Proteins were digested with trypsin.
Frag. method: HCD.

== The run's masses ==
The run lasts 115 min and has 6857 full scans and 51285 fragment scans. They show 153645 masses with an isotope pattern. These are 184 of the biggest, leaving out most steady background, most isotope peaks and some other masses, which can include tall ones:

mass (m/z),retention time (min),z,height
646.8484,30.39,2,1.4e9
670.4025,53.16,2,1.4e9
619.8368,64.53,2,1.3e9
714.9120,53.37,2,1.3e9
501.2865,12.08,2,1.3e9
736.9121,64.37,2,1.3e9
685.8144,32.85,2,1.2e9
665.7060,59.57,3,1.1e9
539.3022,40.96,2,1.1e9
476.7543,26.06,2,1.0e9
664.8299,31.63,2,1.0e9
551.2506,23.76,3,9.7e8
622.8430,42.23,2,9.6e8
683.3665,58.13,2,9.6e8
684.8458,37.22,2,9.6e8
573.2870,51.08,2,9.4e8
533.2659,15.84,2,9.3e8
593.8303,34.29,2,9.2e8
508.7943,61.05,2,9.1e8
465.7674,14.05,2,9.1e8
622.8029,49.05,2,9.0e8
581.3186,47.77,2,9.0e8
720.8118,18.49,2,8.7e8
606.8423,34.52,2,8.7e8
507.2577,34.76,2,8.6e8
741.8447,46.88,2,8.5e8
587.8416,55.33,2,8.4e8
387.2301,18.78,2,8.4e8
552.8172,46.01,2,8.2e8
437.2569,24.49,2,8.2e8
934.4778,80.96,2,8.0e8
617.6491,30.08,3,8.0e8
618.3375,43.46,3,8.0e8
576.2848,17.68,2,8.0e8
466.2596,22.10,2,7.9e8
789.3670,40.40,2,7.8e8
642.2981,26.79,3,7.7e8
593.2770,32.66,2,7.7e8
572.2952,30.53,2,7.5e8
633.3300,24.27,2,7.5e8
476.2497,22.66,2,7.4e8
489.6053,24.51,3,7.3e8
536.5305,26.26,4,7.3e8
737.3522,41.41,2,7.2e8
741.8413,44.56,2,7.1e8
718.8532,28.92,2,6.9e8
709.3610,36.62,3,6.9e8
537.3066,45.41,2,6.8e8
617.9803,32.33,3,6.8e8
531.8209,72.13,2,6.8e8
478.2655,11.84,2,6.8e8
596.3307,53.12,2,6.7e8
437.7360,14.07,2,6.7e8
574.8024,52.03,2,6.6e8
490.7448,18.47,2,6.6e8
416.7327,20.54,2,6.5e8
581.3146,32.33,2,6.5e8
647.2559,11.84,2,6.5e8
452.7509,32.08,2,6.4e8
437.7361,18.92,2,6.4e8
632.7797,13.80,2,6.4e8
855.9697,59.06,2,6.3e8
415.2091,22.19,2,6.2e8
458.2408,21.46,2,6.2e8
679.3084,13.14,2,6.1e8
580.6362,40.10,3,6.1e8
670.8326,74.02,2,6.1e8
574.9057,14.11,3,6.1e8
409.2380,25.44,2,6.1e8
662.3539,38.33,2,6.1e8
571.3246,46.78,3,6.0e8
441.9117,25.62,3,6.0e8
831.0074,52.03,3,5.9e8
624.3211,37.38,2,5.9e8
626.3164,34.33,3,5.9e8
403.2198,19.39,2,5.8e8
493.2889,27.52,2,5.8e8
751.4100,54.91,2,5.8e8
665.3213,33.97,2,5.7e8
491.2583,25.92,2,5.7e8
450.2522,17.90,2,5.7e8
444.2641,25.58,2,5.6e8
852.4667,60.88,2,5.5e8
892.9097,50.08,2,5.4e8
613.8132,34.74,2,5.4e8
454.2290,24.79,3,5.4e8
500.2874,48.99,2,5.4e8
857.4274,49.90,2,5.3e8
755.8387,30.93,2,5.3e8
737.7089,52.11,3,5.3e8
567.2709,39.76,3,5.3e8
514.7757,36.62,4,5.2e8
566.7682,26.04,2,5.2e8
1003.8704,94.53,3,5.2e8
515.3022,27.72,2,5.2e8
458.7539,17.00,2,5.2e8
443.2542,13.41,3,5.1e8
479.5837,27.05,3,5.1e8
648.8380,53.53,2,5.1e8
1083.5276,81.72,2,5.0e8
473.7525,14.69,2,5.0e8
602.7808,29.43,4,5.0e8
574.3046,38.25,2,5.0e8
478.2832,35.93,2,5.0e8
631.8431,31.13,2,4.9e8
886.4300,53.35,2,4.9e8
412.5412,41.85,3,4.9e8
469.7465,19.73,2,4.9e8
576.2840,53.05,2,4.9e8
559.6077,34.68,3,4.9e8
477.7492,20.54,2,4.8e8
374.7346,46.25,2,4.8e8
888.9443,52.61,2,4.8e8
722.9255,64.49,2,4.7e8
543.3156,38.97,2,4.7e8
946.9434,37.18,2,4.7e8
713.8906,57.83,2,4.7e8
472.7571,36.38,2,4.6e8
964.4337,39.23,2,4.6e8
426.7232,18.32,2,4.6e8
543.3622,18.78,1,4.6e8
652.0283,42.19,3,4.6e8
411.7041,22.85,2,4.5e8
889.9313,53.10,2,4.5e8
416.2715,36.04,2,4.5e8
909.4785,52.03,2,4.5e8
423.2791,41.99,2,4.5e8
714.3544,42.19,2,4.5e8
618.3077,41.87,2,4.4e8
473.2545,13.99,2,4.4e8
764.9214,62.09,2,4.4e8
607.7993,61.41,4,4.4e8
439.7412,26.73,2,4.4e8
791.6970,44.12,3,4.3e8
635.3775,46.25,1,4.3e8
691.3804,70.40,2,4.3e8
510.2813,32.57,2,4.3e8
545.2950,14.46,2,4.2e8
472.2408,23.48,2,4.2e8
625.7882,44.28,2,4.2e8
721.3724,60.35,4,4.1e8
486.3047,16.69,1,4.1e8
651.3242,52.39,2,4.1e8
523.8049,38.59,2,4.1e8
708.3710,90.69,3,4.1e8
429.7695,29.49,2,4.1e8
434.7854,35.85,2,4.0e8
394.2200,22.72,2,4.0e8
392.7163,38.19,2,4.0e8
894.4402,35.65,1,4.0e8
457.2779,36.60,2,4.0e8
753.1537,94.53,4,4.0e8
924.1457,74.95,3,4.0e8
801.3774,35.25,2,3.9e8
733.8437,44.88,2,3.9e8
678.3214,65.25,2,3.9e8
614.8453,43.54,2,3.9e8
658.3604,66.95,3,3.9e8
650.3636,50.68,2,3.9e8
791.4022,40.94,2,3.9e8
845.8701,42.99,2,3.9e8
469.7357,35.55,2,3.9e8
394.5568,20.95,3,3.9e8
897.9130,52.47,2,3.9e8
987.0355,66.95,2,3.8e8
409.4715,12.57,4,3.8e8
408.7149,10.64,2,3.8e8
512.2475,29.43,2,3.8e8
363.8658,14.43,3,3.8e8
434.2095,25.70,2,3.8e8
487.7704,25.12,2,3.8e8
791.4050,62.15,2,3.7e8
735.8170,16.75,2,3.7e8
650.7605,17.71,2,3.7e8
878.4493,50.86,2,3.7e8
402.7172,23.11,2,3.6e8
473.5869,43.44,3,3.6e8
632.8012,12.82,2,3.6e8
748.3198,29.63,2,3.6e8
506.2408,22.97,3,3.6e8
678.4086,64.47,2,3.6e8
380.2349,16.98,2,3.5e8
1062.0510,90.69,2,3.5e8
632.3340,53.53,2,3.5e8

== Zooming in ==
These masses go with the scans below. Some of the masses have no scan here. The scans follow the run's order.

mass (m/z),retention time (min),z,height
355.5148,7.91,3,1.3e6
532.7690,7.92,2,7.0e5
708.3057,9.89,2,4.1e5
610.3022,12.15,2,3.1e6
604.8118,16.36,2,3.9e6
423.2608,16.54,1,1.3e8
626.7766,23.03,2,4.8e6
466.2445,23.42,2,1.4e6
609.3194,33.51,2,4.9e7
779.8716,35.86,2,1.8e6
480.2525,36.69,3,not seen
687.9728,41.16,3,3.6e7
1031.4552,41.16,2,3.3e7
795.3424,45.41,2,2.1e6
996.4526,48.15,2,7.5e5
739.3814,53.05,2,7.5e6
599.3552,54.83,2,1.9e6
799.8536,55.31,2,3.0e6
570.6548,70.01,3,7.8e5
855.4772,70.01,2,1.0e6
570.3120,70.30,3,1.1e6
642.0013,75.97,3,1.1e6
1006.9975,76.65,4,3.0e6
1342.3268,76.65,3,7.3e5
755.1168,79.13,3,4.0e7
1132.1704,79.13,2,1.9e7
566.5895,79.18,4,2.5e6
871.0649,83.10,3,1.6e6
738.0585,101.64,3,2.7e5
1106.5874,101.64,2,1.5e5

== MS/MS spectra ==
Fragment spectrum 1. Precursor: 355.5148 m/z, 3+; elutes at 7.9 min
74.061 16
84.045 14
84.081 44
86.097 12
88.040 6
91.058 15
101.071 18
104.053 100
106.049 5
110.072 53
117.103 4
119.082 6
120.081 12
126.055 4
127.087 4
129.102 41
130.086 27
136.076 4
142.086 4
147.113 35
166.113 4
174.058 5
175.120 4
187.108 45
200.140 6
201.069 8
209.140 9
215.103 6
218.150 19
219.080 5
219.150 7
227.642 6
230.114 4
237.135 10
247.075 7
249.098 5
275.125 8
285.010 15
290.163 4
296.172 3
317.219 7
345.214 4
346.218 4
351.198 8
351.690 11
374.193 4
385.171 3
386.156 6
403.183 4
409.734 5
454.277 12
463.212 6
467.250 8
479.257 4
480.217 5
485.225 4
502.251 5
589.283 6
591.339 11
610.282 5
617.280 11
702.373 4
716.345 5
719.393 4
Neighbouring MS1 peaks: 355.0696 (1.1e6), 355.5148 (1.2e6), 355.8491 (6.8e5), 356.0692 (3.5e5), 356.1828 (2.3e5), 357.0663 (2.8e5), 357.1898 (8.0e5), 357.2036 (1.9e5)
Ion assignments:
| m/z | ion |
|---|---|
| 147.113 | y1 +K |
| 74.061 | y1++ |
| 218.150 | y2 +A |
| 317.219 | y3 +V |
| 454.277 | y4 +H |
| 227.642 | y4++ |
| 591.339 | y5 +H |
| 296.172 | y5++ |
| 719.393 | y6 +Q |
| 409.734 | y7++ +V |
| 467.250 | y8++ +D |
| 247.075 | b2 +MD |
| 129.102 | y1-H2O |
| 130.086 | y1-NH3 |
| 200.140 | y2-H2O |
| 702.373 | y6-NH3 |
| 351.690 | y6-NH3++ |
| 219.080 | a2 |
| 187.108 | int DV-CO |
| 209.140 | int HV-CO |
| 215.103 | int DV |
| 237.135 | int HV |
| 275.125 | int HH |
| 374.193 | int HHV |
| 403.183 | int QHH |
| 480.217 | int DVQH |
| 502.251 | int VQHH |
| 84.045 | imm. Q-NH3 |
| 84.081 | imm. K-NH3 |
| 88.040 | imm. D |
| 101.071 | imm. Q |
| 104.053 | imm. M |
| 110.072 | imm. H |
Rank 1: MDVQHHVAK, probability 0.99

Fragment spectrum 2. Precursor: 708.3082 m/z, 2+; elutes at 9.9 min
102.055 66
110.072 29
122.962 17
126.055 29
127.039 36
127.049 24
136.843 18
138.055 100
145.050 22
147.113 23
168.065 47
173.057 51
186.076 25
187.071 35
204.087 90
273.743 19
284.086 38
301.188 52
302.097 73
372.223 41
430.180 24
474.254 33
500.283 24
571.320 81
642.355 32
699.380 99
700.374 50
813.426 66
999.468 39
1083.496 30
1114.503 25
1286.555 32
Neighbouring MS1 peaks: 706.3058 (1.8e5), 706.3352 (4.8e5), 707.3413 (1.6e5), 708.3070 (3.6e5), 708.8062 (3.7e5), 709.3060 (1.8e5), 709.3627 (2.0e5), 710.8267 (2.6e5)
Ion assignments:
| m/z | ion |
|---|---|
| 147.113 | y1 +K |
| 301.188 | y3 +GP |
| 372.223 | y4 +A |
| 500.283 | y6 +GA |
| 571.320 | y7 +A |
| 642.355 | y8 +A |
| 699.380 | y9 +G |
| 813.426 | y10 +N |
| 1114.503 | y13 +DGE |
| 173.057 | b2 +DG |
| 302.097 | b3 +E |
| 284.086 | b3-H2O |
| 187.071 | int GE |
| 102.055 | imm. E |
Rank 1: DGEDGENGAAGAAGPK, probability 0.99

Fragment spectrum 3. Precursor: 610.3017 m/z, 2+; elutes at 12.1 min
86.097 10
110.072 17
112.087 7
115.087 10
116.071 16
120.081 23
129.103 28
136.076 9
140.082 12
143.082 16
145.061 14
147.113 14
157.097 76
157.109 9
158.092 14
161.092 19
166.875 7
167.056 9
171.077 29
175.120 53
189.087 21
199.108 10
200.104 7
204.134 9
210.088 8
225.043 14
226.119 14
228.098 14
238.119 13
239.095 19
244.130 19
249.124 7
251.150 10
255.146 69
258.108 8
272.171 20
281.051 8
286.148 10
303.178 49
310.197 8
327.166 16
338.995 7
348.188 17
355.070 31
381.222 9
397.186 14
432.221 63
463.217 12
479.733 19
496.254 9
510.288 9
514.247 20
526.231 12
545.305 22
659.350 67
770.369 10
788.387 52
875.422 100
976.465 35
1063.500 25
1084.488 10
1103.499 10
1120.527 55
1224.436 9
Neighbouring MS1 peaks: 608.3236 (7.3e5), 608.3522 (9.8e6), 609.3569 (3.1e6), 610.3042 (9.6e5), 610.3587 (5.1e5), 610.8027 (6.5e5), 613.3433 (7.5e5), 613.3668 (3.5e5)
Ion assignments:
| m/z | ion |
|---|---|
| 175.120 | y1 +R |
| 303.178 | y2 +Q |
| 432.221 | y3 +E |
| 545.305 | y4 +I |
| 659.350 | y5 +N |
| 875.422 | y7 +SE |
| 976.465 | y8 +T |
| 1063.500 | y9 +S |
| 1120.527 | y10 +G |
| 157.097 | b2 +VG |
| 244.130 | b3 +S |
| 788.387 | b8 |
| 157.109 | y1-H2O |
| 158.092 | y1-NH3 |
| 286.148 | y2-NH3 |
| 479.733 | y8-H2O++ |
| 1103.499 | y10-NH3 |
| 226.119 | b3-H2O |
| 327.166 | b4-H2O |
| 770.369 | b8-H2O |
| 129.103 | a2 |
| 145.061 | int GS |
| 161.092 | int ST-CO |
| 171.077 | int ST-H2O |
| 189.087 | int ST |
| 258.108 | int EQ |
| 86.097 | imm. L/I |
| 112.087 | imm. R-NH3 |
Rank 1: VGSTSENIEQR, probability 0.99

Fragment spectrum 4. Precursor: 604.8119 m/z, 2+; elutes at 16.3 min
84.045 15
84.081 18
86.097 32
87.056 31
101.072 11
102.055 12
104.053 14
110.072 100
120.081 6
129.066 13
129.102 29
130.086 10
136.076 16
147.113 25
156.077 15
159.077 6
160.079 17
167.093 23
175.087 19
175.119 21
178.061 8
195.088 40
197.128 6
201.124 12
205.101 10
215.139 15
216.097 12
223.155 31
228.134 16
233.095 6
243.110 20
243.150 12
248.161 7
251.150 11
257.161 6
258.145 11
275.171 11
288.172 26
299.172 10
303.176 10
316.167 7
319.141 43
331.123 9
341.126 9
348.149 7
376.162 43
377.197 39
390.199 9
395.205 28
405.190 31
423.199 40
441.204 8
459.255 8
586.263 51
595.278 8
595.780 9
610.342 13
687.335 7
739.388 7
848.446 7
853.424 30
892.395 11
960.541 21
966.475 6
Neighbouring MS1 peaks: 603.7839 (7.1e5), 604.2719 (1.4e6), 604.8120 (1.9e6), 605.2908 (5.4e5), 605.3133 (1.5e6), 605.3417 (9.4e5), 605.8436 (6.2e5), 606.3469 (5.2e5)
Ion assignments:
| m/z | ion |
|---|---|
| 175.119 | y1 +R |
| 303.176 | y2 +Q |
| 610.342 | y5 +GHL |
| 739.388 | y6 +E |
| 853.424 | y7 +N |
| 129.066 | b2 +GA |
| 243.110 | b3 +N |
| 101.072 | a2 |
| 299.172 | int ANI |
| 84.045 | imm. E-H2O |
| 86.097 | imm. L/I |
| 87.056 | imm. N |
| 102.055 | imm. E |
| 110.072 | imm. H |
Rank 1: GANINEGHLQR, probability 0.90

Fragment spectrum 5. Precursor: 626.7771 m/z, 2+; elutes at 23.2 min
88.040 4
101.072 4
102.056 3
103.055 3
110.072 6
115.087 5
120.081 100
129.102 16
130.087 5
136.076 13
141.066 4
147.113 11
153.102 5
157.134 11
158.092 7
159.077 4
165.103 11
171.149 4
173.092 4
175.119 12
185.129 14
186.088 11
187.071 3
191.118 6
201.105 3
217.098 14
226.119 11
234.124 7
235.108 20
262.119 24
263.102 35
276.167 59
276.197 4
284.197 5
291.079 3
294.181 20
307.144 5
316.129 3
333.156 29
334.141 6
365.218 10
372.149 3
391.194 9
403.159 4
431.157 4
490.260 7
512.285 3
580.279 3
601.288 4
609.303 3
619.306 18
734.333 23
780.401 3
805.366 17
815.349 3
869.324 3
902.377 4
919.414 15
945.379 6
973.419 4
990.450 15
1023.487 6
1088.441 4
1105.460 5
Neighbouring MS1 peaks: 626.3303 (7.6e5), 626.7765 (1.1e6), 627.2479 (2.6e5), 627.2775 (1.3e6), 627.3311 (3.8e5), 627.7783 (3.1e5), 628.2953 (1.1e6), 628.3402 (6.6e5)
Ion assignments:
| m/z | ion |
|---|---|
| 175.119 | y1 +R |
| 276.167 | y2 +T |
| 391.194 | y3 +D |
| 490.260 | y4 +V |
| 619.306 | y5 +E |
| 734.333 | y6 +D |
| 805.366 | y7 +A |
| 919.414 | y8 +N |
| 990.450 | y9 +A |
| 263.102 | b2 +FD |
| 334.141 | b3 +A |
| 158.092 | y1-NH3 |
| 601.288 | y5-H2O |
| 902.377 | y8-NH3 |
| 973.419 | y9-NH3 |
| 1088.441 | y10-NH3 |
| 316.129 | b3-H2O |
| 431.157 | b4-NH3 |
| 235.108 | a2 |
| 159.077 | int DA-CO |
| 186.088 | int AN |
| 187.071 | int DA |
| 372.149 | int DANA |
| 88.040 | imm. D |
| 102.056 | imm. E |
| 120.081 | imm. F |
Rank 1: FDANADEVDTR, probability 0.99

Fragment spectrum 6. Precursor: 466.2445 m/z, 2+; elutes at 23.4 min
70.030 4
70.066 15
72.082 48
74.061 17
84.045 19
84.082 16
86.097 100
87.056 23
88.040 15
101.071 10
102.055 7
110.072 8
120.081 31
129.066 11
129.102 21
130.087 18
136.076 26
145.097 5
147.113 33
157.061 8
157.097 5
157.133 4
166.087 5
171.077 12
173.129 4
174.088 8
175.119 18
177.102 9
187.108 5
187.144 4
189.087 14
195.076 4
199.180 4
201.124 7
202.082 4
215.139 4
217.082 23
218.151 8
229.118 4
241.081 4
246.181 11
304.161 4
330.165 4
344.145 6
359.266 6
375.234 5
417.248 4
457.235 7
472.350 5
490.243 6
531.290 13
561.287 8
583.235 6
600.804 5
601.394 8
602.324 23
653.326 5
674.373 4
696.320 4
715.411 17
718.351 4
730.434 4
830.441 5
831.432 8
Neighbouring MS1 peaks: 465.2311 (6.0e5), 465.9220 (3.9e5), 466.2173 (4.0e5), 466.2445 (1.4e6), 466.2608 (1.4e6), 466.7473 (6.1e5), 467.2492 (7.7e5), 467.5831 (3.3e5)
Ion assignments:
| m/z | ion |
|---|---|
| 175.119 | y1 +R |
| 304.161 | y2 +E |
| 417.248 | y3 +I |
| 531.290 | y4 +N |
| 602.324 | y5 +A |
| 715.411 | y6 +L |
| 830.441 | y7 +D |
| 217.082 | b2 +TD |
| 330.165 | b3 +L |
| 74.061 | a1 |
| 189.087 | a2 |
| 457.235 | parent-H2O++ |
| 84.045 | imm. E-H2O |
| 86.097 | imm. L/I |
| 87.056 | imm. N |
| 88.040 | imm. D |
| 102.055 | imm. E |
Rank 1: TDLANIER, probability 0.90
Probably co-isolated: NSEELLVK (2+, m/z 466.26): y1 147.113, b2 202.082, y2 246.181, y3 359.266, y4 472.350, y5 601.394, y6 730.434

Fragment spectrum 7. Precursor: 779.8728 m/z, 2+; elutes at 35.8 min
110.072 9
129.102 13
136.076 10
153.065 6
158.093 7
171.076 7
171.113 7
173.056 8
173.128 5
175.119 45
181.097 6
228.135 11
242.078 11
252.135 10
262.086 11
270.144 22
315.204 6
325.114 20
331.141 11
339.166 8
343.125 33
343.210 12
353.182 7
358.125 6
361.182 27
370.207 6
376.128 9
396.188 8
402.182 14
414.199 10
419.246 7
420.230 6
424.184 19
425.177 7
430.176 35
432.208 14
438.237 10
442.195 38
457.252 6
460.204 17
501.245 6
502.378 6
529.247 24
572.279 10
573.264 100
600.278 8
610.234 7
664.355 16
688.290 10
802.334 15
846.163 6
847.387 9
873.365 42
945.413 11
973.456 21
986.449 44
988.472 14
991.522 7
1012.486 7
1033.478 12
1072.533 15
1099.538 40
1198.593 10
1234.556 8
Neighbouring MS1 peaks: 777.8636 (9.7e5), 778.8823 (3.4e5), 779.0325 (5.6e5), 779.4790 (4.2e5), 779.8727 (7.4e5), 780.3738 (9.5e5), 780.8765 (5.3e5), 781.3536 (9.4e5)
Ion assignments:
| m/z | ion |
|---|---|
| 175.119 | y1 +R |
| 361.182 | y3 +AD |
| 573.264 | y5 +PD |
| 688.290 | y6 +D |
| 802.334 | y7 +N |
| 873.365 | y8 +A |
| 986.449 | y9 +L |
| 1099.538 | y10 +I |
| 1198.593 | y11 +V |
| 173.056 | b2 +N(deam)G |
| 460.204 | b5 +STV |
| 158.093 | y1-NH3 |
| 242.078 | b3-H2O |
| 343.125 | b4-H2O |
| 442.195 | b5-H2O |
| 432.208 | a5 |
| 414.199 | int LAND |
Rank 1: N(deam)GSTVILANDPDADR, probability 0.99

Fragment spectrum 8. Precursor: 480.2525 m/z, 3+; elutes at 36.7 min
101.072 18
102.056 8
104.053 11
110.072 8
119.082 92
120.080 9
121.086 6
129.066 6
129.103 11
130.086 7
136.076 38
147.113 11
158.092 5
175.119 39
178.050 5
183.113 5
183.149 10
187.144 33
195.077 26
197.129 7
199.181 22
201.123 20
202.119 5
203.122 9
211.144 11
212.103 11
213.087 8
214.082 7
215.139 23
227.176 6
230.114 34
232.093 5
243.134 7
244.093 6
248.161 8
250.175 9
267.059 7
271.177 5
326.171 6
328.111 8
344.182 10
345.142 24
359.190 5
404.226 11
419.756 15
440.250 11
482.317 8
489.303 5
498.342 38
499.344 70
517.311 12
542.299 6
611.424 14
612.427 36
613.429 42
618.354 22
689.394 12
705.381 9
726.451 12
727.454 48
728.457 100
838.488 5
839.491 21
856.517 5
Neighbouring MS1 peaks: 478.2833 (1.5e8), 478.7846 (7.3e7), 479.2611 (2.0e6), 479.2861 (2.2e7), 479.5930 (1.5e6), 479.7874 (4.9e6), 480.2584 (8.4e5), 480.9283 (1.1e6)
Ion assignments:
| m/z | ion |
|---|---|
| 147.113 | y1 +K |
| 248.161 | y2 +T |
| 489.303 | y4 +LQ |
| 705.381 | y6 +SE |
| 215.139 | b2 +TI |
| 344.182 | b3 +E |
| 129.103 | y1-H2O |
| 130.086 | y1-NH3 |
| 359.190 | y3-NH3 |
| 197.129 | b2-H2O |
| 326.171 | b3-H2O |
| 187.144 | a2 |
| 101.072 | imm. Q |
| 102.056 | imm. E |
| 136.076 | imm. Y |
Rank 1: TIEVQYSELQTK, probability 0.99

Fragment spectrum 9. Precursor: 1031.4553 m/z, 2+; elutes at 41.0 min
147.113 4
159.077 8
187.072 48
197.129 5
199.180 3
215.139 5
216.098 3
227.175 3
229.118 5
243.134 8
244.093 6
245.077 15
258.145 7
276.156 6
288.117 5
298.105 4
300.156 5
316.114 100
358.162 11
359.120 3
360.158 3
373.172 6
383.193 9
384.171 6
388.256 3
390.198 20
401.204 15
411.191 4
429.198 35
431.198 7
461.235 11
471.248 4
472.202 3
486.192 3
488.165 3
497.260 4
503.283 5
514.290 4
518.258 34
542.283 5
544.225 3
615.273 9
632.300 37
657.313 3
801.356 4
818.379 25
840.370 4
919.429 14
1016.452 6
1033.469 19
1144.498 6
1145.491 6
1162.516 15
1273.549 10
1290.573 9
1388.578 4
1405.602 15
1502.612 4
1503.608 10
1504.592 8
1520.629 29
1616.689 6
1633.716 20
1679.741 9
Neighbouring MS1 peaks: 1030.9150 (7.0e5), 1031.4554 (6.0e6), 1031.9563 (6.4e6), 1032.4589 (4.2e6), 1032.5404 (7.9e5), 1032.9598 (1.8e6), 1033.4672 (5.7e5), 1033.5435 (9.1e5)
Ion assignments:
| m/z | ion |
|---|---|
| 147.113 | y1 +K |
| 276.156 | y2 +E |
| 390.198 | y3 +N |
| 461.235 | y4 +A |
| 518.258 | y5 +G |
| 632.300 | y6 +N |
| 818.379 | y7 +W |
| 919.429 | y8 +T |
| 1033.469 | y9 +N |
| 1162.516 | y10 +E |
| 1290.573 | y11 +Q |
| 1405.602 | y12 +D |
| 1520.629 | y13 +D |
| 1633.716 | y14 +L |
| 187.072 | b2 +AD |
| 316.114 | b3 +E |
| 429.198 | b4 +I |
| 542.283 | b5 +L |
| 657.313 | b6 +D |
| 258.145 | y2-H2O |
| 373.172 | y3-NH3 |
| 615.273 | y6-NH3 |
| 801.356 | y7-NH3 |
| 1016.452 | y9-NH3 |
| 1144.498 | y10-H2O |
| 1145.491 | y10-NH3 |
| 1273.549 | y11-NH3 |
| 1388.578 | y12-NH3 |
| 1502.612 | y13-H2O |
| 1503.608 | y13-NH3 |
| 1616.689 | y14-NH3 |
| 298.105 | b3-H2O |
| 411.191 | b4-H2O |
| 159.077 | a2 |
| 288.117 | a3 |
| 401.204 | a4 |
| 514.290 | a5 |
| 199.180 | int IL-CO |
| 215.139 | int EI-CO |
| 216.098 | int NT |
| 227.175 | int IL |
| 229.118 | int LD |
| 243.134 | int EI |
| 244.093 | int DQ |
| 245.077 | int DE |
| 358.162 | int DEI |
| 359.120 | int DDQ |
| 471.248 | int DEIL |
| 472.202 | int LDDQ |
| 488.165 | int DDQE |
Rank 1: ADEILDDQENTWNGANEK, probability 0.99

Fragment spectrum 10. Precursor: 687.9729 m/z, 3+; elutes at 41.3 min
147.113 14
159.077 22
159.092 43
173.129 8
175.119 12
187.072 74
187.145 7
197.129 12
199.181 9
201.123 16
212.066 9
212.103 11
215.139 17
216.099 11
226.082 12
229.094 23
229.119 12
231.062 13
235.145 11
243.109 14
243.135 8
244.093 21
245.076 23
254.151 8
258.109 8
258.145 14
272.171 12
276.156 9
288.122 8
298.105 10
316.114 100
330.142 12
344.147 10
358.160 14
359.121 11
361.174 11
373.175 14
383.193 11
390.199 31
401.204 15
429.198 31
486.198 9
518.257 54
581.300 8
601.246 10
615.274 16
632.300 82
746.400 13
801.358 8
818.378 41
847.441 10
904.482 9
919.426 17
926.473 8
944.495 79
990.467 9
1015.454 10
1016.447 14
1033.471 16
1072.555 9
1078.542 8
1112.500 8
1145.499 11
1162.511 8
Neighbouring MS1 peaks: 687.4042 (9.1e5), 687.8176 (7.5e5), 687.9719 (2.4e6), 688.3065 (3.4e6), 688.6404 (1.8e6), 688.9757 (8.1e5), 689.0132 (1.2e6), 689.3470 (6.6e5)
Same neutral mass as scan 9, at another charge and at about the same time. Recurring here: scan 9's y2, y3, y5, y6, y7, y8, y9 and y10.
Ion assignments:
| m/z | ion |
|---|---|
| 147.113 | y1 +K |
| 276.156 | y2 +E |
| 390.199 | y3 +N |
| 518.257 | y5 +GA |
| 632.300 | y6 +N |
| 818.378 | y7 +W |
| 919.426 | y8 +T |
| 1033.471 | y9 +N |
| 1162.511 | y10 +E |
| 187.072 | b2 +AD |
| 316.114 | b3 +E |
| 429.198 | b4 +I |
| 258.145 | y2-H2O |
| 373.175 | y3-NH3 |
| 615.274 | y6-NH3 |
| 801.358 | y7-NH3 |
| 1015.454 | y9-H2O |
| 1016.447 | y9-NH3 |
| 298.105 | b3-H2O |
| 159.077 | a2 |
| 288.122 | a3 |
| 401.204 | a4 |
| 201.123 | int LD-CO |
| 215.139 | int EI-CO |
| 216.099 | int NT |
| 229.119 | int LD |
| 231.062 | int DD |
| 243.109 | int NGA |
| 243.135 | int EI |
| 244.093 | int DQ |
| 245.076 | int DE |
| 258.109 | int QE |
| 344.147 | int LDD |
| 358.160 | int DEI |
| 359.121 | int DDQ |
| 159.092 | imm. W |
Rank 1: ADEILDDQENTWNGANEK, probability 0.99

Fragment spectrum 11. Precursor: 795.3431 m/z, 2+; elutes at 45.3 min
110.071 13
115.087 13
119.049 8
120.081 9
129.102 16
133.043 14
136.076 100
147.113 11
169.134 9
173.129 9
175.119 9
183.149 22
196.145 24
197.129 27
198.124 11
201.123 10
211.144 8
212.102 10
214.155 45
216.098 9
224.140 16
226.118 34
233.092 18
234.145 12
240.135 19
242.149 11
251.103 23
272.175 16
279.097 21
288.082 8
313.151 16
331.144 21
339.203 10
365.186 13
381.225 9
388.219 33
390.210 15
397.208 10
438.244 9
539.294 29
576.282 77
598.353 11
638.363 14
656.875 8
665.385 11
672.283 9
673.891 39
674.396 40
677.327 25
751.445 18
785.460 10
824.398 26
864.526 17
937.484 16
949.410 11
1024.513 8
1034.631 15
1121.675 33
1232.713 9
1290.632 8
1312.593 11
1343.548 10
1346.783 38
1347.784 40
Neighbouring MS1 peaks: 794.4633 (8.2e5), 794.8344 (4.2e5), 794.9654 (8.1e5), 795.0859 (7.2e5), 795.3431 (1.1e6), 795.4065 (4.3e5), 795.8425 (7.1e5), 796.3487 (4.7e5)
Ion assignments:
| m/z | ion |
|---|---|
| 147.113 | y1 +K |
| 234.145 | y2 +S |
| 365.186 | y3 +M |
| 576.282 | y5 +PN |
| 677.327 | y6 +T |
| 824.398 | y7 +F |
| 937.484 | y8 +L |
| 1024.513 | y9 +S |
| 279.097 | b2 +YD |
| 129.102 | y1-H2O |
| 251.103 | a2 |
| 288.082 | int DGD |
| 313.151 | int TPN |
| 120.081 | imm. F |
| 136.076 | imm. Y |
Rank 1: YDGDDSLFTPNMSK, probability 0.99
Probably co-isolated: QLPQSGLLLVTGPHK (2+, m/z 794.47): b2 242.149, b3 339.203, y3 381.225, y4 438.244, y5 539.294, y6 638.363, y7 751.445, y8 864.526, y10 1034.631, y11 1121.675, y13 1346.783

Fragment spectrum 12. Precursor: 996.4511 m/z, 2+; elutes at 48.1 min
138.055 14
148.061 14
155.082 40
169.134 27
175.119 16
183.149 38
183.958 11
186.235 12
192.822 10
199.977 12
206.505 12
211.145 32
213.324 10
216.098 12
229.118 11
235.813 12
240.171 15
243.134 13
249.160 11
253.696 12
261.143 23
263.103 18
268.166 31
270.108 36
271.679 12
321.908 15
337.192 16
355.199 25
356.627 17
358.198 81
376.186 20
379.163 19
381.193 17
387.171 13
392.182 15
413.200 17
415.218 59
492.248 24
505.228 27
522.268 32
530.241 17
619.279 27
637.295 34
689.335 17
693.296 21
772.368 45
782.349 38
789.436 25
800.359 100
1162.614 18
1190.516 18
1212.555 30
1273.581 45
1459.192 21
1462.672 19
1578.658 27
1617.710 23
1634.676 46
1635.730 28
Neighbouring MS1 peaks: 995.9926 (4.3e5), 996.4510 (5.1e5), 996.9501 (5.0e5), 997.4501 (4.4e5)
Ion assignments:
| m/z | ion |
|---|---|
| 148.061 | y1 +E |
| 261.143 | y2 +L |
| 358.198 | y3 +P |
| 415.218 | y4 +G |
| 530.241 | y5 +D |
| 522.268 | b5 |
| 637.295 | b6 +D |
| 800.359 | b7 +Y |
| 1212.555 | b11 |
| 1634.676 | b15 |
| 243.134 | y2-H2O |
| 619.279 | b6-H2O |
| 782.349 | b7-H2O |
| 772.368 | a7 |
| 268.166 | int GPL |
| 270.108 | int DGP |
| 392.182 | int LDY |
Rank 1: SPSHLDYPVSESYDGPLE, probability 0.99

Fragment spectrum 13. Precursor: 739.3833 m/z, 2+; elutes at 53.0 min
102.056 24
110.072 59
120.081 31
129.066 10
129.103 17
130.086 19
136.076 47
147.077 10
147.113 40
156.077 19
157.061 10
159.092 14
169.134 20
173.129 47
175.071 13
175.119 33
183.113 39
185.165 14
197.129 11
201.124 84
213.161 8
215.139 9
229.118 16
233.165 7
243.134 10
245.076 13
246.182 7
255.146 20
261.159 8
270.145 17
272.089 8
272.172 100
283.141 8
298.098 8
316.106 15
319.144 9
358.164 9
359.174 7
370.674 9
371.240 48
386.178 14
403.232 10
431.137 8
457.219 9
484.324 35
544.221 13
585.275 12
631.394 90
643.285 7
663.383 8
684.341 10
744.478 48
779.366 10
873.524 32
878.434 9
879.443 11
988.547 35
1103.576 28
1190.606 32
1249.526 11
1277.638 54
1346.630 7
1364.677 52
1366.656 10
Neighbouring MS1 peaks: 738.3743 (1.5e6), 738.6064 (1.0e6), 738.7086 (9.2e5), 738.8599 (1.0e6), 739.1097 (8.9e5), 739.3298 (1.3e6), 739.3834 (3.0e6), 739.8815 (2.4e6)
Ion assignments:
| m/z | ion |
|---|---|
| 175.119 | y1 +R |
| 272.172 | y2 +P |
| 371.240 | y3 +V |
| 484.324 | y4 +L |
| 631.394 | y5 +F |
| 744.478 | y6 +I |
| 873.524 | y7 +E |
| 988.547 | y8 +D |
| 1103.576 | y9 +D |
| 1190.606 | y10 +S |
| 1277.638 | y11 +S |
| 1364.677 | y12 +S |
| 201.124 | b2 +IS |
| 255.146 | y2-NH3 |
| 183.113 | b2-H2O |
| 270.145 | b3-H2O |
| 173.129 | a2 |
| 147.077 | int SS-CO |
| 157.061 | int SS-H2O |
| 169.134 | int VP-CO |
| 175.071 | int SS |
| 185.165 | int LV-CO |
| 197.129 | int VP |
| 213.161 | int LV |
| 215.139 | int EI-CO |
| 233.165 | int IF-CO |
| 243.134 | int EI |
| 245.076 | int DE |
| 261.159 | int IF |
| 358.164 | int DEI |
| 102.056 | imm. E |
| 120.081 | imm. F |
Rank 1: ISSSDDEIFLVPR, probability 0.99

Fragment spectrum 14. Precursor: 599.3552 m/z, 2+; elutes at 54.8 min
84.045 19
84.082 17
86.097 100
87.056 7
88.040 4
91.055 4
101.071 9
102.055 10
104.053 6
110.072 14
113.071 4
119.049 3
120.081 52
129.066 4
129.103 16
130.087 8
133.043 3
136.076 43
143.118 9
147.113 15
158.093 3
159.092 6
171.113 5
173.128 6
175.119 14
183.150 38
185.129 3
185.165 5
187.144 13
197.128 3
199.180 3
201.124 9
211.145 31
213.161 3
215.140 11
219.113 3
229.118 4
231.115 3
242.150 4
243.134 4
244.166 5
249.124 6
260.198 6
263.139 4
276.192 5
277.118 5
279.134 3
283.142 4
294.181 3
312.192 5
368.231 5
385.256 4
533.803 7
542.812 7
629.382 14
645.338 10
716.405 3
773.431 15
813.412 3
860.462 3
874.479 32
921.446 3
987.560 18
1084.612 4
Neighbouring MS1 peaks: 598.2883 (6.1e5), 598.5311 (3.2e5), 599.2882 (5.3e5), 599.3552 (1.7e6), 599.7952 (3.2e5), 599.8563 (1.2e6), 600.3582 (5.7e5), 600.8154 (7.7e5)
Ion assignments:
| m/z | ion |
|---|---|
| 175.119 | y1 +R |
| 385.256 | y3 +PL |
| 629.382 | y5 +PF |
| 716.405 | y6 +S |
| 773.431 | y7 +G |
| 874.479 | y8 +T |
| 987.560 | y9 +L |
| 1084.612 | y10 +P |
| 542.812 | y10++ |
| 211.145 | b2 +LP |
| 158.093 | y1-NH3 |
| 368.231 | y3-NH3 |
| 533.803 | y10-H2O++ |
| 183.150 | a2 |
| 187.144 | int LT-CO |
| 197.128 | int LT-H2O |
| 215.140 | int LT |
| 294.181 | int PLT-H2O |
| 312.192 | int PLT |
| 86.097 | imm. L/I |
| 120.081 | imm. F |
Rank 1: LPLTGSPFPLR, probability 0.99

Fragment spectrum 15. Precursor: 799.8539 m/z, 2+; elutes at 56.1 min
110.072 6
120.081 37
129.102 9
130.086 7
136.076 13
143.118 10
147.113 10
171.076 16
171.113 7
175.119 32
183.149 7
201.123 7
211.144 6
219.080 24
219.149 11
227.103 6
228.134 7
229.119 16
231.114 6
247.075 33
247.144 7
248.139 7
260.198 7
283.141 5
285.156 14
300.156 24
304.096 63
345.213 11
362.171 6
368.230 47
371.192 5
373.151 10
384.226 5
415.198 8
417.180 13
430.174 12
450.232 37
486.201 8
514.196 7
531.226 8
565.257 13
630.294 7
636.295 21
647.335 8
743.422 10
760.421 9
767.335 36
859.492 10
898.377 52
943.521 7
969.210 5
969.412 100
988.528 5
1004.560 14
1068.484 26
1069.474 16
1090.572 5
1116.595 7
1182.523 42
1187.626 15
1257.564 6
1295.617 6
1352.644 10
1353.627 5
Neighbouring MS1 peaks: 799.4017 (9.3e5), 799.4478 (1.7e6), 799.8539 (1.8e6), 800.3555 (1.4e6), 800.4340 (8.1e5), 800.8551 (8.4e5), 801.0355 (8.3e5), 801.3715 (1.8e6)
Ion assignments:
| m/z | ion |
|---|---|
| 175.119 | y1 +R |
| 450.232 | y4 +STS |
| 565.257 | y5 +D |
| 636.295 | y6 +A |
| 767.335 | y7 +M |
| 898.377 | y8 +M |
| 969.412 | y9 +A |
| 1068.484 | y10 +V |
| 1182.523 | y11 +N |
| 1295.617 | y12 +L |
| 1352.644 | y13 +G |
| 247.075 | b2 +DM |
| 304.096 | b3 +G |
| 417.180 | b4 +L |
| 531.226 | b5 +N |
| 630.294 | b6 +V |
| 514.196 | b5-NH3 |
| 219.080 | a2 |
| 143.118 | int GL-CO |
| 171.113 | int GL |
| 228.134 | int LN |
| 285.156 | int GLN |
| 384.226 | int GLNV |
Rank 1: DMGLNVAMMADSTSR, probability 0.99
Probably co-isolated: IDALAQEVLTGDNLK (2+, m/z 800.43): y1 147.113, b2 229.119, y2 260.198, b3 300.156, y6 647.335, y7 760.421, y8 859.492, y9 988.528, y10 1116.595, y11 1187.626

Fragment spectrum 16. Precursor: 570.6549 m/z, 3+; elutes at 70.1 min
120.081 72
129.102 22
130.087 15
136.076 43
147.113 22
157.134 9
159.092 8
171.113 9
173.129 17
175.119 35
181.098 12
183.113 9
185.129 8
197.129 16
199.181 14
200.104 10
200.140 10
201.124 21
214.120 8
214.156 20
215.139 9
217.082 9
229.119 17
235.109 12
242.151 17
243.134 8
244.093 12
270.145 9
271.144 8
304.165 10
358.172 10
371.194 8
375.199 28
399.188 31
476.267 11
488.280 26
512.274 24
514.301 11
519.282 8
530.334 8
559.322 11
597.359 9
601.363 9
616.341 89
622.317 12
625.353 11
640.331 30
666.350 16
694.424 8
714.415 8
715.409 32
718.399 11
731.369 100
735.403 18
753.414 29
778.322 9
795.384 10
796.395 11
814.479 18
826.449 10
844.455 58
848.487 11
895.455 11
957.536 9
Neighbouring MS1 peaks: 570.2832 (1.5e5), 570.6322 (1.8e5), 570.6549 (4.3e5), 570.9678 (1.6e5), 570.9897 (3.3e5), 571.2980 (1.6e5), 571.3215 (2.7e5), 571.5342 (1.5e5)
Ion assignments:
| m/z | ion |
|---|---|
| 175.119 | y1 +R |
| 304.165 | y2 +E |
| 375.199 | y3 +A |
| 488.280 | y4 +I |
| 559.322 | y5 +A |
| 616.341 | y6 +G |
| 731.369 | y7 +D |
| 844.455 | y8 +L |
| 957.536 | y9 +L |
| 242.151 | b2 +QL |
| 640.331 | b6 |
| 753.414 | b7 +L |
| 358.172 | y3-NH3 |
| 826.449 | y8-H2O |
| 622.317 | b6-H2O |
| 735.403 | b7-H2O |
| 848.487 | b8-H2O |
| 214.156 | a2 |
| 157.134 | int AI-CO |
| 185.129 | int AI |
| 201.124 | int LD-CO |
| 215.139 | int EL-CO |
| 229.119 | int LD |
| 243.134 | int EL |
| 244.093 | int DGA |
| 270.145 | int PTA |
| 399.188 | int PTAE |
| 512.274 | int PTAEL |
| 625.353 | int PTAELL |
Rank 1: QLPTAELLLDGAIAER, probability 0.99

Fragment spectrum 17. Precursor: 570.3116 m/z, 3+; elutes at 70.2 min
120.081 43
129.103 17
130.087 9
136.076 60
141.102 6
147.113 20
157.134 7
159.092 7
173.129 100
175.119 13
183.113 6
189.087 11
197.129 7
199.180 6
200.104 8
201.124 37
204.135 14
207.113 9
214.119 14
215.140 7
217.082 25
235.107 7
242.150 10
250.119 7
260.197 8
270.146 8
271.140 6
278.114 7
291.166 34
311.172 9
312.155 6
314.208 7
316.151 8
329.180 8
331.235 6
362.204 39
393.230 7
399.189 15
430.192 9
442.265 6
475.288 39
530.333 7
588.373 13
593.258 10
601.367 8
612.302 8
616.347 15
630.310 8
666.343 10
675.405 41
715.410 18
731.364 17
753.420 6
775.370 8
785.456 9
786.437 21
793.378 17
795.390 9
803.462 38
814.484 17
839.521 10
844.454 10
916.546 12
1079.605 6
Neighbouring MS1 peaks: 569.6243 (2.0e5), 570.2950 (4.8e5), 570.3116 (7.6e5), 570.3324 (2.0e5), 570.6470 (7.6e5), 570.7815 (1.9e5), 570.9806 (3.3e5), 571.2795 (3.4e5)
Ion assignments:
| m/z | ion |
|---|---|
| 147.113 | y1 +K |
| 204.135 | y2 +G |
| 291.166 | y3 +S |
| 362.204 | y4 +A |
| 475.288 | y5 +L |
| 588.373 | y6 +I |
| 675.405 | y7 +S |
| 803.462 | y8 +Q |
| 916.546 | y9 +L |
| 1079.605 | y10 +Y |
| 201.124 | b2 +SL |
| 630.310 | b6 |
| 793.378 | b7 +Y |
| 129.103 | y1-H2O |
| 130.087 | y1-NH3 |
| 785.456 | y8-H2O |
| 786.437 | y8-NH3 |
| 393.230 | y8-H2O++ |
| 183.113 | b2-H2O |
| 270.146 | b3-H2O |
| 399.189 | b4-H2O |
| 612.302 | b6-H2O |
| 775.370 | b7-H2O |
| 173.129 | a2 |
| 189.087 | int SE-CO |
| 214.119 | int VN |
| 217.082 | int SE |
| 250.119 | int NY-CO |
| 278.114 | int NY |
| 311.172 | int LQS-H2O |
| 314.208 | int SIL |
| 316.151 | int SEV |
| 329.180 | int LQS |
| 430.192 | int SEVN |
| 442.265 | int LQSI |
| 136.076 | imm. Y |
Rank 1: SLSEVNYLQSILASGK, probability 0.99
Probably co-isolated: QLPTAELLLDGAIAER (3+, m/z 570.65): y1 175.119, b2 242.150, y6 616.347, y7 731.364, b7 753.420, y8 844.454

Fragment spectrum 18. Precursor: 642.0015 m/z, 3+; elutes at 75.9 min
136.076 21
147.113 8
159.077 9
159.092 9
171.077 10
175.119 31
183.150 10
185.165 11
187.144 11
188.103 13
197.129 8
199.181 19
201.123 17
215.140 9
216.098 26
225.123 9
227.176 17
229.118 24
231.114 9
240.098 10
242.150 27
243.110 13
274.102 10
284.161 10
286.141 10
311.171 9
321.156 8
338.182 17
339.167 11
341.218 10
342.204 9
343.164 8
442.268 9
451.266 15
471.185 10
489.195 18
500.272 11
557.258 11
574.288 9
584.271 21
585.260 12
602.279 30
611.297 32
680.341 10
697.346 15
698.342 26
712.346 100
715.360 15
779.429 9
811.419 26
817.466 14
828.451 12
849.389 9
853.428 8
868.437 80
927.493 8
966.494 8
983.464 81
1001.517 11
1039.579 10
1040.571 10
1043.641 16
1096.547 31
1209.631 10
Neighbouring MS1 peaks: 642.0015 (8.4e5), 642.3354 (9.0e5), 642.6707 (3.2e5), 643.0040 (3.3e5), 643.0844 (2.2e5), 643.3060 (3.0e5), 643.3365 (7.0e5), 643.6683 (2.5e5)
Ion assignments:
| m/z | ion |
|---|---|
| 175.119 | y1 +R |
| 338.182 | y2 +Y |
| 451.266 | y3 +L |
| 611.297 | y4 +C(cam) |
| 712.346 | y5 +T |
| 811.419 | y6 +V |
| 868.437 | y7 +G |
| 983.464 | y8 +D |
| 1096.547 | y9 +L |
| 1209.631 | y10 +L |
| 216.098 | b2 +NT |
| 489.195 | b5 +SAD |
| 602.279 | b6 +I |
| 715.360 | b7 +L |
| 828.451 | b8 +L |
| 321.156 | y2-NH3 |
| 471.185 | b5-H2O |
| 584.271 | b6-H2O |
| 697.346 | b7-H2O |
| 698.342 | b7-NH3 |
| 188.103 | a2 |
| 574.288 | a6 |
| 159.077 | int SA |
| 199.181 | int IL-CO |
| 201.123 | int VT |
| 227.176 | int IL |
| 229.118 | int DI |
| 274.102 | int SAD |
| 286.141 | int LDG |
| 342.204 | int DIL |
| 136.076 | imm. Y |
Rank 1: NTSADILLLDGVTC(cam)LYR, probability 0.99

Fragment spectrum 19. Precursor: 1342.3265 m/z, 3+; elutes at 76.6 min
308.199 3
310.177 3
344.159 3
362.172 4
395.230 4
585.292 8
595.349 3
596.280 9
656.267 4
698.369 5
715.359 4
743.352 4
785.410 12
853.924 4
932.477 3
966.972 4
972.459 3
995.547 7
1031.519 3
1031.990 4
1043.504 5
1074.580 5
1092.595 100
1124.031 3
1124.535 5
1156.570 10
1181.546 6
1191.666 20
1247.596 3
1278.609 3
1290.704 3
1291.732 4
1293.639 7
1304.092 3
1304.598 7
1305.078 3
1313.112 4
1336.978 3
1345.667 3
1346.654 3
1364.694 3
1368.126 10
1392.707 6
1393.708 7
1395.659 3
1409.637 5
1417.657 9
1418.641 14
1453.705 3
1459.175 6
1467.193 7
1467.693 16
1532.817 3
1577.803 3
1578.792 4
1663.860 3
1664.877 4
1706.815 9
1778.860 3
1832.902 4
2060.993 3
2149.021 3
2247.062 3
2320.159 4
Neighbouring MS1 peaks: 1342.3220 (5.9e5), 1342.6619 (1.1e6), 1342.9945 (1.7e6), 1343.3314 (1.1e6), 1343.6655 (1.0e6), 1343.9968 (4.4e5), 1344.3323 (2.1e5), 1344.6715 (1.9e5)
Ion assignments:
| m/z | ion |
|---|---|
| 310.177 | y2 +YK |
| 585.292 | y5 +SST |
| 698.369 | y6 +L |
| 785.410 | y7 +S |
| 995.547 | y9 +PI |
| 1092.595 | y10 +P |
| 1191.666 | y11 +V |
| 1532.817 | y14 +NQV |
| 1663.860 | y15 +M |
| 362.172 | b3 +(ac)-ATF |
| 596.280 | b5 +PH |
| 743.352 | b6 +F |
| 972.459 | b9 +GTA |
| 1043.504 | b10 +A |
| 1156.570 | b11 +I |
| 1293.639 | b12 +H |
| 1392.707 | b13 +V |
| 1577.803 | b15 +GQ |
| 1706.815 | b16 +E |
| 853.924 | b16++ |
| 966.972 | b18++ +PE |
| 2060.993 | b19 +Q |
| 2247.062 | b20 +W |
| 1124.031 | b20++ |
| 1181.546 | b21++ +D |
| 1304.092 | b23++ +MN |
| 1368.126 | b24++ +Q |
| 1417.657 | b25++ +V |
| 1467.193 | b26++ +V |
| 1074.580 | y10-H2O |
| 344.159 | b3-H2O |
| 715.359 | a6 |
| 308.199 | int PPI |
| 395.230 | int PPIS |
| 595.349 | int PPISLS |
| 656.267 | int PEQWD |
| 1124.535 | b20++ isotope |
| 1304.598 | b23++ isotope |
| 1393.708 | b13 isotope |
| 1467.693 | b26++ isotope |
| 1664.877 | y15 isotope |
Rank 1: (ac)-ATFPHFGTAAIHVGQEPEQWDMNQVVPPISLSSTYK, probability 0.99

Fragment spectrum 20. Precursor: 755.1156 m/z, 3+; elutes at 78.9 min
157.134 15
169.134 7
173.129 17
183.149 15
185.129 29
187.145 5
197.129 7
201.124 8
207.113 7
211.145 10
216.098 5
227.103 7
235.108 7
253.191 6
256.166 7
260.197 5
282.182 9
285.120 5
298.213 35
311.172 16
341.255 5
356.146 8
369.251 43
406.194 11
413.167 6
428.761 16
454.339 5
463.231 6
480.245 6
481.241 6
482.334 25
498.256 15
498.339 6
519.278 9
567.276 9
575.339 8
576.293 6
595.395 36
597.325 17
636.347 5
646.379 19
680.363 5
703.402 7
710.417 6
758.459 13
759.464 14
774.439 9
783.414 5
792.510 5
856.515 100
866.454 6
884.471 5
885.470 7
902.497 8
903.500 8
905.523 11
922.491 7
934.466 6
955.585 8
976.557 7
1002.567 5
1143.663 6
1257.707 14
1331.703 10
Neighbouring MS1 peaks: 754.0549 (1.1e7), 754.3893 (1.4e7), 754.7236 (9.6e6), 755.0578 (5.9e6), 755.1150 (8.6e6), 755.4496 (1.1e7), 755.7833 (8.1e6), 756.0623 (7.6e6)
Ion assignments:
| m/z | ion |
|---|---|
| 260.197 | y2 +LK |
| 575.339 | y5 +SEV |
| 646.379 | y6 +A |
| 759.464 | y7 +I |
| 856.515 | y8 +P |
| 428.761 | y8++ |
| 955.585 | y9 +V |
| 1143.663 | y11 +ST |
| 1257.707 | y12 +N |
| 185.129 | b2 +AL |
| 298.213 | b3 +I |
| 369.251 | b4 +A |
| 482.334 | b5 +I |
| 341.255 | y3-H2O |
| 157.134 | a2 |
| 454.339 | a5 |
| 169.134 | int PV-CO |
| 173.129 | int TV-CO |
| 183.149 | int PI-CO |
| 197.129 | int PV |
| 201.124 | int TV |
| 211.145 | int PI |
| 216.098 | int TN |
| 282.182 | int PIA |
| 311.172 | int NPV |
| 498.256 | int PIASE |
| 597.325 | int PIASEV |
Rank 1: ALIAIITNPVNSTVPIASEVLK, probability 0.99
Probably co-isolated: AYVGEFPGIPEEAFYPPIIR (3+, m/z 755.73): b2 235.108, y4 498.339, y5 595.395, y6 758.459, y7 905.523, b9 934.466, y8 976.557, y11 1331.703

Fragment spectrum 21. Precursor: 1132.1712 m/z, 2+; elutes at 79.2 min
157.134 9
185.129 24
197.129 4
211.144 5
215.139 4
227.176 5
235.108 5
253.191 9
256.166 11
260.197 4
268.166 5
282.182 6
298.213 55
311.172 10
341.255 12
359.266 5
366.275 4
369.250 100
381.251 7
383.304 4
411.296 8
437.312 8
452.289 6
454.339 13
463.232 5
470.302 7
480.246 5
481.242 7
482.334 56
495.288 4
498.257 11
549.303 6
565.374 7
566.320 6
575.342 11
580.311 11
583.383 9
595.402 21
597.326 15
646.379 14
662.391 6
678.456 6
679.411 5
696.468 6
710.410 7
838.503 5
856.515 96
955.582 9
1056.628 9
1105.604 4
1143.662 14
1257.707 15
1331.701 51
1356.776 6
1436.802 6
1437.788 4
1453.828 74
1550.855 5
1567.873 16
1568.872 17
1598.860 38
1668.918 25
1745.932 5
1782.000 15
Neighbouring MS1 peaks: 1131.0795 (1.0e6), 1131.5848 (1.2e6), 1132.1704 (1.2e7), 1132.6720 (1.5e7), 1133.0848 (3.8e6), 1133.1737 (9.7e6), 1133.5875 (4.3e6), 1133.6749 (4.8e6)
The same neutral mass as scan 20, at another charge and at about the same time. The peaks in common include that scan's b5, y2, y5, y6, y8, y9, y11 and y12.
Ion assignments:
| m/z | ion |
|---|---|
| 260.197 | y2 +LK |
| 359.266 | y3 +V |
| 575.342 | y5 +SE |
| 646.379 | y6 +A |
| 856.515 | y8 +PI |
| 955.582 | y9 +V |
| 1056.628 | y10 +T |
| 1143.662 | y11 +S |
| 1257.707 | y12 +N |
| 1356.776 | y13 +V |
| 1453.828 | y14 +P |
| 1567.873 | y15 +N |
| 1668.918 | y16 +T |
| 1782.000 | y17 +I |
| 185.129 | b2 +AL |
| 298.213 | b3 +I |
| 369.250 | b4 +A |
| 482.334 | b5 +I |
| 696.468 | b7 +IT |
| 341.255 | y3-H2O |
| 470.302 | y4-H2O |
| 838.503 | y8-H2O |
| 1436.802 | y14-NH3 |
| 1550.855 | y15-NH3 |
| 678.456 | b7-H2O |
| 157.134 | a2 |
| 454.339 | a5 |
| 197.129 | int PV |
| 211.144 | int PI |
| 215.139 | int IT |
| 227.176 | int LI |
| 282.182 | int PIA |
| 311.172 | int NPV |
| 381.251 | int VPIA |
| 411.296 | int LIAI |
| 498.257 | int PIASE |
| 597.326 | int PIASEV |
| 1568.872 | y15 isotope |
Rank 1: ALIAIITNPVNSTVPIASEVLK, probability 0.99
Probably co-isolated: AYVGEFPGIPEEAFYPPIIR (2+, m/z 1133.08): b2 235.108, y9 1105.604, y11 1331.701, y14 1598.860, y15 1745.932

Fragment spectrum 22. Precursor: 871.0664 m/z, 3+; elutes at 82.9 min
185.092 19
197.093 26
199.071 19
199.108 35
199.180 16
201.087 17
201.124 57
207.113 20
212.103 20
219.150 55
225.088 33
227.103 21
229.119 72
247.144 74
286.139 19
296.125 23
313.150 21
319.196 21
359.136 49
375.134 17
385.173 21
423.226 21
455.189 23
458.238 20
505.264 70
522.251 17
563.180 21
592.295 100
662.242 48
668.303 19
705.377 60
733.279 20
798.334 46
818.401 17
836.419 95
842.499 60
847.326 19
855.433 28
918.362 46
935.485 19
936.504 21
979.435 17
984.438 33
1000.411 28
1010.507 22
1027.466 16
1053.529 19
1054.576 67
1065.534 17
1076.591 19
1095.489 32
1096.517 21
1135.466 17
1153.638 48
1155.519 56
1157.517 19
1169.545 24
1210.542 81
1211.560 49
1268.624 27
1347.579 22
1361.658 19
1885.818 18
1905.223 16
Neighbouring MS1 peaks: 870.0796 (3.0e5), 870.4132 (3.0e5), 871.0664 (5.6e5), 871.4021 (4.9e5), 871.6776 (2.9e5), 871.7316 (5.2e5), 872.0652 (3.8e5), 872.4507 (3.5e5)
Ion assignments:
| m/z | ion |
|---|---|
| 319.196 | y3 +TAK |
| 505.264 | y5 +GE |
| 592.295 | y6 +S |
| 705.377 | y7 +L |
| 836.419 | y8 +M |
| 935.485 | y9 +V |
| 1210.542 | y11 +DC(cam) |
| 201.087 | b2 +AE |
| 563.180 | b5 +C(cam)SD |
| 662.242 | b6 +V |
| 733.279 | b7 +A |
| 847.326 | b8 +N |
| 918.362 | b9 +A |
| 201.124 | y2-NH3 |
| 818.401 | y8-H2O |
| 1000.411 | b10-NH3 |
| 286.139 | int DVA |
| 375.134 | int VDC(cam) |
Rank 1: AEC(cam)SDVANAVLDGVDC(cam)VMLSGETAK, probability 0.99

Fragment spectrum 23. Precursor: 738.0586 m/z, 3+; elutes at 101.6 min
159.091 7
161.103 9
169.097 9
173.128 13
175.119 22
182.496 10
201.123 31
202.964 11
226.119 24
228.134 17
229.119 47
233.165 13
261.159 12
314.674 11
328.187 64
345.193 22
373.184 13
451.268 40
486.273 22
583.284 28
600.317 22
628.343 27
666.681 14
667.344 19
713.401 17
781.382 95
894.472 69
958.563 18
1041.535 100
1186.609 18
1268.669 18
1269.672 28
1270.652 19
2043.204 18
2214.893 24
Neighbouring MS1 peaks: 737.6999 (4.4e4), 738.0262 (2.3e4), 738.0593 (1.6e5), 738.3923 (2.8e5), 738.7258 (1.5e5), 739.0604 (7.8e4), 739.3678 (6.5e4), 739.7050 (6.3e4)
Ion assignments:
| m/z | ion |
|---|---|
| 175.119 | y1 +R |
| 451.268 | y3 +YL |
| 667.344 | y5 +TD |
| 781.382 | y6 +N |
| 894.472 | y7 +L |
| 1041.535 | y8 +F |
| 1268.669 | y10 +NI |
| 229.119 | b2 +ID |
| 328.187 | b3 +V |
| 201.123 | a2 |
| 169.097 | int PA |
| 226.119 | int PAG |
| 228.134 | int IN |
| 233.165 | int FI-CO |
| 261.159 | int FI |
| 486.273 | int PAGFI |
| 600.317 | int PAGFIN |
Rank 1: IDVMPAGFINIFLNTDYLR, probability 0.99

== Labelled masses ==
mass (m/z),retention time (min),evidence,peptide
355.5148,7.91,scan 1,MDVQHHVAK
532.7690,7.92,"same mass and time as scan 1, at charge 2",MDVQHHVAK
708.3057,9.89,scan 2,DGEDGENGAAGAAGPK
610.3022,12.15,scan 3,VGSTSENIEQR
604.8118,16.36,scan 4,GANINEGHLQR
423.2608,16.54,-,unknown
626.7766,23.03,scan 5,FDANADEVDTR
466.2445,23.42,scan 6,TDLANIER
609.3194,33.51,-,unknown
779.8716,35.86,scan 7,N(deam)GSTVILANDPDADR
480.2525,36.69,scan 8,TIEVQYSELQTK
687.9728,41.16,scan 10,ADEILDDQENTWNGANEK
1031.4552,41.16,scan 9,ADEILDDQENTWNGANEK
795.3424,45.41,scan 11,YDGDDSLFTPNMSK
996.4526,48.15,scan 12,SPSHLDYPVSESYDGPLE
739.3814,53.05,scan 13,ISSSDDEIFLVPR
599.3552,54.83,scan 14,LPLTGSPFPLR
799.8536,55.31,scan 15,DMGLNVAMMADSTSR
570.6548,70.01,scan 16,QLPTAELLLDGAIAER
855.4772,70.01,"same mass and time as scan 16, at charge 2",QLPTAELLLDGAIAER
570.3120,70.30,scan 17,SLSEVNYLQSILASGK
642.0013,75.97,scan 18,NTSADILLLDGVTC(cam)LYR
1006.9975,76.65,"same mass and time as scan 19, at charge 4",(ac)-ATFPHFGTAAIHVGQEPEQWDMNQVVPPISLSSTYK
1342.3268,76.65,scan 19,(ac)-ATFPHFGTAAIHVGQEPEQWDMNQVVPPISLSSTYK
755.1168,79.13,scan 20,ALIAIITNPVNSTVPIASEVLK
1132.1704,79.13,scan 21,ALIAIITNPVNSTVPIASEVLK
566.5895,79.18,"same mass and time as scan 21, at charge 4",ALIAIITNPVNSTVPIASEVLK
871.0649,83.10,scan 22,AEC(cam)SDVANAVLDGVDC(cam)VMLSGETAK
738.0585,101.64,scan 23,IDVMPAGFINIFLNTDYLR
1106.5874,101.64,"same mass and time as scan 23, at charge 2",IDVMPAGFINIFLNTDYLR